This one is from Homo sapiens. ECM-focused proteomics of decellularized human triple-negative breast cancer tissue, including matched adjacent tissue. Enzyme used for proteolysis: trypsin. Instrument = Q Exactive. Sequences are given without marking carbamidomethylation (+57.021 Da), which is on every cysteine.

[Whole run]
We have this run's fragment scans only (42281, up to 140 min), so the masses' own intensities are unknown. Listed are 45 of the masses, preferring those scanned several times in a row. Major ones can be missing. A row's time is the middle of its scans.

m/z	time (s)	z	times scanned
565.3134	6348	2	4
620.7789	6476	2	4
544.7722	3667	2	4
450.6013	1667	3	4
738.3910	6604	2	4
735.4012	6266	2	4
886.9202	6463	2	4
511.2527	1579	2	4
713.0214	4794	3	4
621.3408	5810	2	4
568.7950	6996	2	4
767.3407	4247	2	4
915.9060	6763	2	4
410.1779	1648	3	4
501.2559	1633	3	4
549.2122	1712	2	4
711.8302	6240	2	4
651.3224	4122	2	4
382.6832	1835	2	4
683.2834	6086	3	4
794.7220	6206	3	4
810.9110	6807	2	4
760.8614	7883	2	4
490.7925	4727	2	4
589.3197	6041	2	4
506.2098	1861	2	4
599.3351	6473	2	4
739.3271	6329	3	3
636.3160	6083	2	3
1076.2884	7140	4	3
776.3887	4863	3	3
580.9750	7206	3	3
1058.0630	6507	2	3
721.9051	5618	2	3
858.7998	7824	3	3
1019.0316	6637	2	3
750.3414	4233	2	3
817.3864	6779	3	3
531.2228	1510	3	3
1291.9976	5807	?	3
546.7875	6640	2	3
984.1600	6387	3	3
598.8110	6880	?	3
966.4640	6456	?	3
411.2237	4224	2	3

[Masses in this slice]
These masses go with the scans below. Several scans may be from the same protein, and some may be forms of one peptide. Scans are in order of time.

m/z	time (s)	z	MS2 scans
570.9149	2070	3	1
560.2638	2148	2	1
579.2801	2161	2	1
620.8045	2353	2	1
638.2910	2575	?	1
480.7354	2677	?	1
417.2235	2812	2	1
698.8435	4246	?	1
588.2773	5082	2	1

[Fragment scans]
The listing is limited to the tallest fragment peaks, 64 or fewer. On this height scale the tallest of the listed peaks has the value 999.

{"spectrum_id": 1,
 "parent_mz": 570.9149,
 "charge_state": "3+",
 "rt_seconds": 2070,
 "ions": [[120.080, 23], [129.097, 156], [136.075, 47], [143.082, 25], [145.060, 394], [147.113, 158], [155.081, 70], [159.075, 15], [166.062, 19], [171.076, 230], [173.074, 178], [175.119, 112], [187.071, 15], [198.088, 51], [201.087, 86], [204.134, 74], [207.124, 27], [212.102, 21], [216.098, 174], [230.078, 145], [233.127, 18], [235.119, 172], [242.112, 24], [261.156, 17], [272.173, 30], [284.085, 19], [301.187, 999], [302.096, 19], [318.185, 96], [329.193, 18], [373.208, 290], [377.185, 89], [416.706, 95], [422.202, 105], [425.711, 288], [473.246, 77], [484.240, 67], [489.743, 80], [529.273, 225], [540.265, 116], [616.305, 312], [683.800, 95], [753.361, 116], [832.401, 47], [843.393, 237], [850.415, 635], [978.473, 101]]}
First choice: SGAEGDDTGAPHSPQER
Match confidence: 0.99
Not ruled out: n/a
Identified fragments: b2 145.060 | internal-TG 159.075 | y1 175.119 | internal-EG 187.071 | b3-H2O 198.088 | internal-AE 201.087 | internal-PH-CO 207.124 | b3 216.098 | internal-PH 235.119 | internal-EGD-H2O 284.085 | internal-EGD 302.096 | y6^2 377.185 | y7-H2O^2 416.706 | y7^2 425.711 | y9^2 489.743 | y4 529.273 | y10^2 540.265 | y5 616.305 | y13^2 683.800 | y6 753.361 | y7-H2O 832.401 | y7 850.415 | y9 978.473

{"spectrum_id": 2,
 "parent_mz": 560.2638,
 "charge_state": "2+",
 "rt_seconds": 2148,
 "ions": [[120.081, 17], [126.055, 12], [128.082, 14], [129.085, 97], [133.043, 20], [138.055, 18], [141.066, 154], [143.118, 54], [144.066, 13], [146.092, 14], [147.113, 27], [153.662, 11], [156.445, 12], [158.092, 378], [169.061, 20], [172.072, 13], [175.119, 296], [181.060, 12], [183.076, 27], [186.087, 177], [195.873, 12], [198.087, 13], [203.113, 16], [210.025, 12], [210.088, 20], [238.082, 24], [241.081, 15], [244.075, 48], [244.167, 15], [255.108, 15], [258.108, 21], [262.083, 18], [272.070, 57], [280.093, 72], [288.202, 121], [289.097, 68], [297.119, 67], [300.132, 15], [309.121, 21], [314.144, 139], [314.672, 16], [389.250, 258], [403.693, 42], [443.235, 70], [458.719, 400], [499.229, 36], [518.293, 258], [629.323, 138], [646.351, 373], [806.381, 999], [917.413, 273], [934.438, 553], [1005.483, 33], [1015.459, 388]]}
First choice: NAQCQETIR
Match confidence: 0.99
Not ruled out: n/a
Identified fragments: imm(C(cam)) 133.043 | a2 158.092 | b2-NH3 169.061 | y1 175.119 | b2 186.087 | internal-QE 258.108 | y2 288.202 | internal-QC 289.097 | b3-NH3 297.119 | b3 314.144 | y5-H2O^2 314.672 | y3 389.250 | y6^2 403.693 | y7-H2O^2 458.719 | y4 518.293 | y5-NH3 629.323 | y5 646.351 | y6 806.381 | y7-NH3 917.413 | y7 934.438 | y8 1005.483

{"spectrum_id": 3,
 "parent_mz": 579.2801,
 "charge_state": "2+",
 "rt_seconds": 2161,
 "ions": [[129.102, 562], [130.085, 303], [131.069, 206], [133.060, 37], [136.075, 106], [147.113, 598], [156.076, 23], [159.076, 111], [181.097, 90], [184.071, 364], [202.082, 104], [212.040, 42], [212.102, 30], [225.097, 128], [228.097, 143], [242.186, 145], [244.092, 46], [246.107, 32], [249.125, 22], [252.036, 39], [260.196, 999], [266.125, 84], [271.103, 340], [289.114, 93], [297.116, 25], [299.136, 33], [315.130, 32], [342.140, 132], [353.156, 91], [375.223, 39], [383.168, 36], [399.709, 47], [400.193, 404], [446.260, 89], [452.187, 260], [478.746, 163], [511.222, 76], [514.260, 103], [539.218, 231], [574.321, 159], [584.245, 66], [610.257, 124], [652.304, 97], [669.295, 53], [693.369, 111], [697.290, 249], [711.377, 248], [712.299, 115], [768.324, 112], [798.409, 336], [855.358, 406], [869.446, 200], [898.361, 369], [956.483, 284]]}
First choice: (carb)-SASASHQADIK
Match confidence: 0.90
Not ruled out: n/a
Identified fragments: y1-H2O 129.102 | y1-NH3 130.085 | y1 147.113 | internal-AS 159.076 | b2-H2O 184.071 | b2 202.082 | internal-SH 225.097 | internal-SAS-H2O 228.097 | y2-H2O 242.186 | internal-SAS 246.107 | y2 260.196 | internal-HQ 266.125 | b3-H2O 271.103 | b3 289.114 | internal-QAD 315.130 | b4-H2O 342.140 | internal-SHQ 353.156 | y3 375.223 | b8-H2O^2 383.168 | y7^2 399.709 | y4 446.260 | internal-HQAD 452.187 | y9^2 478.746 | y10^2 514.260 | y5 574.321 | b6 584.245 | y6-H2O 693.369 | y6 711.377 | b7 712.299 | y7 798.409 | y8 869.446 | b9 898.361 | y9 956.483

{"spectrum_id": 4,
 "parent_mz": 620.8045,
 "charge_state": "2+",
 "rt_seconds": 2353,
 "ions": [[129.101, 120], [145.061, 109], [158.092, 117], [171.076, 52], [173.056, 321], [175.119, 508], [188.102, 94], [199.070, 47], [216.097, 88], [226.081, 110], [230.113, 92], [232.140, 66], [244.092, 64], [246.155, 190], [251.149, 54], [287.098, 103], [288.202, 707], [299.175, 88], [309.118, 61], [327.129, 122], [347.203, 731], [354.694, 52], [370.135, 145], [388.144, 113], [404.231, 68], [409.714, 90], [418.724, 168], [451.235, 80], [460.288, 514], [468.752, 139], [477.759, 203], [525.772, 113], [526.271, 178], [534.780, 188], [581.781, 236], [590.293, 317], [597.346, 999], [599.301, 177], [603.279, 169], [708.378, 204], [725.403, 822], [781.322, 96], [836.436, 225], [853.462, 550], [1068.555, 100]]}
First choice: (carb)-ENTQQHITAR
Match confidence: 0.90
Not ruled out: n/a
Identified fragments: a1 145.061 | y1-NH3 158.092 | b1 173.056 | y1 175.119 | internal-NT-CO 188.102 | internal-NT 216.097 | internal-TQ 230.113 | y2 246.155 | internal-HI 251.149 | b2 287.098 | y5^2 299.175 | y3 347.203 | y6-NH3^2 354.694 | b3-H2O 370.135 | b3 388.144 | y7-NH3^2 418.724 | y4 460.288 | y8-H2O^2 468.752 | y8^2 477.759 | y9-H2O^2 525.772 | y9-NH3^2 526.271 | y9^2 534.780 | y5 597.346 | y6-NH3 708.378 | y6 725.403 | b6 781.322 | y7-NH3 836.436 | y7 853.462 | y9 1068.555

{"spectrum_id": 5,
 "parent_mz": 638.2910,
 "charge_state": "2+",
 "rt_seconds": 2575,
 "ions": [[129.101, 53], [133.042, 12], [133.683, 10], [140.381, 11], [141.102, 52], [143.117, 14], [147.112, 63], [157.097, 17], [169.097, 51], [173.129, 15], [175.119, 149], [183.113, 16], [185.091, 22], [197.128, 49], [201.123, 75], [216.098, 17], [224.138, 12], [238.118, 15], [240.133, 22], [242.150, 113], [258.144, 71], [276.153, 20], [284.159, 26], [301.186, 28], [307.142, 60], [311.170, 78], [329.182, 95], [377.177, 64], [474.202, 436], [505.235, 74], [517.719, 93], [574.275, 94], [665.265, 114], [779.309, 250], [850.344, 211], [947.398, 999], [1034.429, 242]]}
First choice: AGLSPANCQSDR
Match confidence: 0.99
Not ruled out: n/a
Identified fragments: imm(C(cam)) 133.042 | internal-PA-CO 141.102 | internal-SP-CO 157.097 | internal-PA 169.097 | internal-LS-CO 173.129 | y1 175.119 | internal-LS-H2O 183.113 | internal-SP 185.091 | internal-LS 201.123 | internal-QS 216.098 | b3-H2O 224.138 | internal-GLS-H2O 240.133 | b3 242.150 | internal-GLS 258.144 | a4 301.186 | b4-H2O 311.170 | b4 329.182 | y3 377.177 | y8^2 474.202 | y4 505.235 | y9^2 517.719 | y5 665.265 | y6 779.309 | y7 850.344 | y8 947.398 | y9 1034.429

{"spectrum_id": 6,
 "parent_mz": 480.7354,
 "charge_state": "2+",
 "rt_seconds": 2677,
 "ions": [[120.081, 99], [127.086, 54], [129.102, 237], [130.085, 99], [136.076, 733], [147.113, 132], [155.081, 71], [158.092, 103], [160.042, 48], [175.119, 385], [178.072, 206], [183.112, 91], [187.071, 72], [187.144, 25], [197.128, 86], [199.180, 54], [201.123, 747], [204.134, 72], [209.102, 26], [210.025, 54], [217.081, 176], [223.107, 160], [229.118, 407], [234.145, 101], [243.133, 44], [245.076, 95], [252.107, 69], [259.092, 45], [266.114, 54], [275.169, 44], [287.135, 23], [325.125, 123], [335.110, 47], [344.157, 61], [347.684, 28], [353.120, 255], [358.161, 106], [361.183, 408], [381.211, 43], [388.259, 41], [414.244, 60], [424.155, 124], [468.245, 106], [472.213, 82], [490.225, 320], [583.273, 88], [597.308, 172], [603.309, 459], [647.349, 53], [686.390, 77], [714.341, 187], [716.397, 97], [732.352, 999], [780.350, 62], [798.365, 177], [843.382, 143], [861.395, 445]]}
First choice: VEELEGER
Match confidence: 0.99
Not ruled out: n/a
Identified fragments: y1-NH3 158.092 | y1 175.119 | internal-EG 187.071 | a2 201.123 | b2 229.118 | internal-EL 243.133 | internal-EE 259.092 | y2-NH3 287.135 | y3-NH3 344.157 | b3 358.161 | y3 361.183 | y4-H2O 472.213 | y4 490.225 | y5 603.309 | y6-H2O 714.341 | y6 732.352 | y7-H2O 843.382 | y7 861.395

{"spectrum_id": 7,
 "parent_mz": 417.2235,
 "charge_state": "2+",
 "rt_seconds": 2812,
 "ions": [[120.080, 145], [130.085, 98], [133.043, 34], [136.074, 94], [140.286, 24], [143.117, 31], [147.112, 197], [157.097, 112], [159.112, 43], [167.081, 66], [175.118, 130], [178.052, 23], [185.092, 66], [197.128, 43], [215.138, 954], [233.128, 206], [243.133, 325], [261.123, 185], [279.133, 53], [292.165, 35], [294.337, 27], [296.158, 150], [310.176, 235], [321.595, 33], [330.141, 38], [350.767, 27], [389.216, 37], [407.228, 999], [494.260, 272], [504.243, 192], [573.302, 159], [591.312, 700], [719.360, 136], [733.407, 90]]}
First choice: IEPSPYK
Match confidence: 0.99
Not ruled out: n/a
Identified fragments: y1-NH3 130.085 | imm(Y) 136.074 | y1 147.112 | internal-PS-CO 157.097 | internal-PS-H2O 167.081 | internal-PS 185.092 | a2 215.138 | internal-PY-CO 233.128 | b2 243.133 | internal-PY 261.123 | y2-H2O 292.165 | y5^2 296.158 | y2 310.176 | y3-H2O 389.216 | y3 407.228 | y4 494.260 | y5-H2O 573.302 | y5 591.312

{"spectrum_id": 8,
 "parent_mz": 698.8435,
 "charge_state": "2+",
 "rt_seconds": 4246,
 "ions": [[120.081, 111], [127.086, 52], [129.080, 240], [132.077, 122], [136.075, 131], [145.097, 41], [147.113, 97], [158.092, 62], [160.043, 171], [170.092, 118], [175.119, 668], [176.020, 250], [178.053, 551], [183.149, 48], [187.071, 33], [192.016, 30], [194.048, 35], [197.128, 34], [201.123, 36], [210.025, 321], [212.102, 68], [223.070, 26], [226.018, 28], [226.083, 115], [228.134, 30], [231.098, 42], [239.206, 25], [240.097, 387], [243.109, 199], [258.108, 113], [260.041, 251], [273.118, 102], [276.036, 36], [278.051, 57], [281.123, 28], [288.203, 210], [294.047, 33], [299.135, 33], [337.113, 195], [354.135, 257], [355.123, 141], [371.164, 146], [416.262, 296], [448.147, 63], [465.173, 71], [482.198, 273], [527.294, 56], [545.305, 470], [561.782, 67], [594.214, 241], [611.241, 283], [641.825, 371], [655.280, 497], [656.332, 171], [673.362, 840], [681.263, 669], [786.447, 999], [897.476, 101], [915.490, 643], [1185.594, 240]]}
First choice: (pyro)-QQNQELQEQLR
Match confidence: 0.99
Not ruled out: n/a
Identified fragments: y1-NH3 158.092 | y1 175.119 | a2 212.102 | b2-NH3 223.070 | b2 240.097 | internal-QN 243.109 | internal-QE 258.108 | y2 288.203 | b3-NH3 337.113 | internal-QNQ 371.164 | y3 416.262 | b4-NH3 465.173 | b4 482.198 | y4-H2O 527.294 | y4 545.305 | b5-NH3 594.214 | b5 611.241 | y5-NH3 656.332 | y5 673.362 | y6 786.447 | y7-H2O 897.476 | y7 915.490

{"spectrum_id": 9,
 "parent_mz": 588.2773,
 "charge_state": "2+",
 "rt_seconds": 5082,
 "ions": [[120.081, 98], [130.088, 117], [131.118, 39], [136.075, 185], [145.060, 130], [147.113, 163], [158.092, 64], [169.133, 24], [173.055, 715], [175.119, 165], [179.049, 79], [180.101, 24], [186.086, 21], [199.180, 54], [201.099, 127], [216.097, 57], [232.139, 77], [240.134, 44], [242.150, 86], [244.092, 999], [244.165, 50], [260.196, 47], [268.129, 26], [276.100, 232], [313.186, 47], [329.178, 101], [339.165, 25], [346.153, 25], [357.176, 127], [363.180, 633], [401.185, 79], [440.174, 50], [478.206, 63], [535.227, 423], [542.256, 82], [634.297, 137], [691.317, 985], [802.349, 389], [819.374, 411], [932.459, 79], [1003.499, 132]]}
First choice: (carb)-EALQGVGDMGR
Match confidence: 0.90
Not ruled out: n/a
Identified fragments: a1 145.060 | y1-NH3 158.092 | b1 173.055 | y1 175.119 | internal-QG 186.086 | a2 216.097 | y2 232.139 | internal-LQ 242.150 | b2 244.092 | internal-ALQ 313.186 | a3 329.178 | b3-H2O 339.165 | y3-NH3 346.153 | b3 357.176 | y3 363.180 | y8-H2O^2 401.185 | y4 478.206 | y5 535.227 | b5 542.256 | y6 634.297 | y7 691.317 | y8-NH3 802.349 | y8 819.374 | y9 932.459 | y10 1003.499

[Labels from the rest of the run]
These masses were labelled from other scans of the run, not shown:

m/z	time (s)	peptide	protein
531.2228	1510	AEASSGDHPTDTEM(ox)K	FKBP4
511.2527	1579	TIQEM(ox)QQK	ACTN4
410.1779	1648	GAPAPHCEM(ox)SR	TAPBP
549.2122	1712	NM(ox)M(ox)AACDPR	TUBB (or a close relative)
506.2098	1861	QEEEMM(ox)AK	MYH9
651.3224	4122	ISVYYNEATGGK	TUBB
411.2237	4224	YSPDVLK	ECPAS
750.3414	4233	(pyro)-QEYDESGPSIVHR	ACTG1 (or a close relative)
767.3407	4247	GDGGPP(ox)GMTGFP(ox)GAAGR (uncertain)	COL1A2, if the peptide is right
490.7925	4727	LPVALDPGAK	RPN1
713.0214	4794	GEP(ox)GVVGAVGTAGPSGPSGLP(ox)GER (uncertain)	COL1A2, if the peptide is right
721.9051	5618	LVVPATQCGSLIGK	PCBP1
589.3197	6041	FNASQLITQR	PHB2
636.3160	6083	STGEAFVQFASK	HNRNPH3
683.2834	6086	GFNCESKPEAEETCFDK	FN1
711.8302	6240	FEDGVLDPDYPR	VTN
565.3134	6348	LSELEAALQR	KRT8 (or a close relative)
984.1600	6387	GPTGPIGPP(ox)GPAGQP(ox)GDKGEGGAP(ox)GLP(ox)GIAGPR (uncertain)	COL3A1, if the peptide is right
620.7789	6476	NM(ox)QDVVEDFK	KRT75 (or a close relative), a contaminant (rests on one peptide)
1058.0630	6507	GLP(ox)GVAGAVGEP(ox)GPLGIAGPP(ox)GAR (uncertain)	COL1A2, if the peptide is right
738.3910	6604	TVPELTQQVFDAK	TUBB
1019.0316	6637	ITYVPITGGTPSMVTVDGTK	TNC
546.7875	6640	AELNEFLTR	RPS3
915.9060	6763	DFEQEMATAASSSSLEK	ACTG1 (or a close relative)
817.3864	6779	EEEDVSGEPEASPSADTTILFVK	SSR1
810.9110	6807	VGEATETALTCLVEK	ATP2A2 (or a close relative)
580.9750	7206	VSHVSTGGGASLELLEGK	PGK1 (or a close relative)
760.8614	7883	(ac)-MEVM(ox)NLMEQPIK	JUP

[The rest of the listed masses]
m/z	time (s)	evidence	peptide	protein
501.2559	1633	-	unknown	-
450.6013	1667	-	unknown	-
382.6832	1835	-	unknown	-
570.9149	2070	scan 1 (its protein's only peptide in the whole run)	SGAEGDDTGAPHSPQER	HEATR6 (rests on one peptide)
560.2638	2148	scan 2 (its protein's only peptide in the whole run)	NAQCQETIR	MDK (rests on one peptide)
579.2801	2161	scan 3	(carb)-SASASHQADIK	LBR
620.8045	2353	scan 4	(carb)-ENTQQHITAR	CTSG
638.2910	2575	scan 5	AGLSPANCQSDR	BMS1
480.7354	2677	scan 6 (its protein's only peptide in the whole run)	VEELEGER	MAD1L1 (rests on one peptide)
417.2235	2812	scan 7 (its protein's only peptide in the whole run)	IEPSPYK	TM9SF2 (rests on one peptide)
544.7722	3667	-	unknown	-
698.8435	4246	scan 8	(pyro)-QQNQELQEQLR	NUMA1
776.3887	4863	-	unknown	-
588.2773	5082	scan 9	(carb)-EALQGVGDMGR	SAA4
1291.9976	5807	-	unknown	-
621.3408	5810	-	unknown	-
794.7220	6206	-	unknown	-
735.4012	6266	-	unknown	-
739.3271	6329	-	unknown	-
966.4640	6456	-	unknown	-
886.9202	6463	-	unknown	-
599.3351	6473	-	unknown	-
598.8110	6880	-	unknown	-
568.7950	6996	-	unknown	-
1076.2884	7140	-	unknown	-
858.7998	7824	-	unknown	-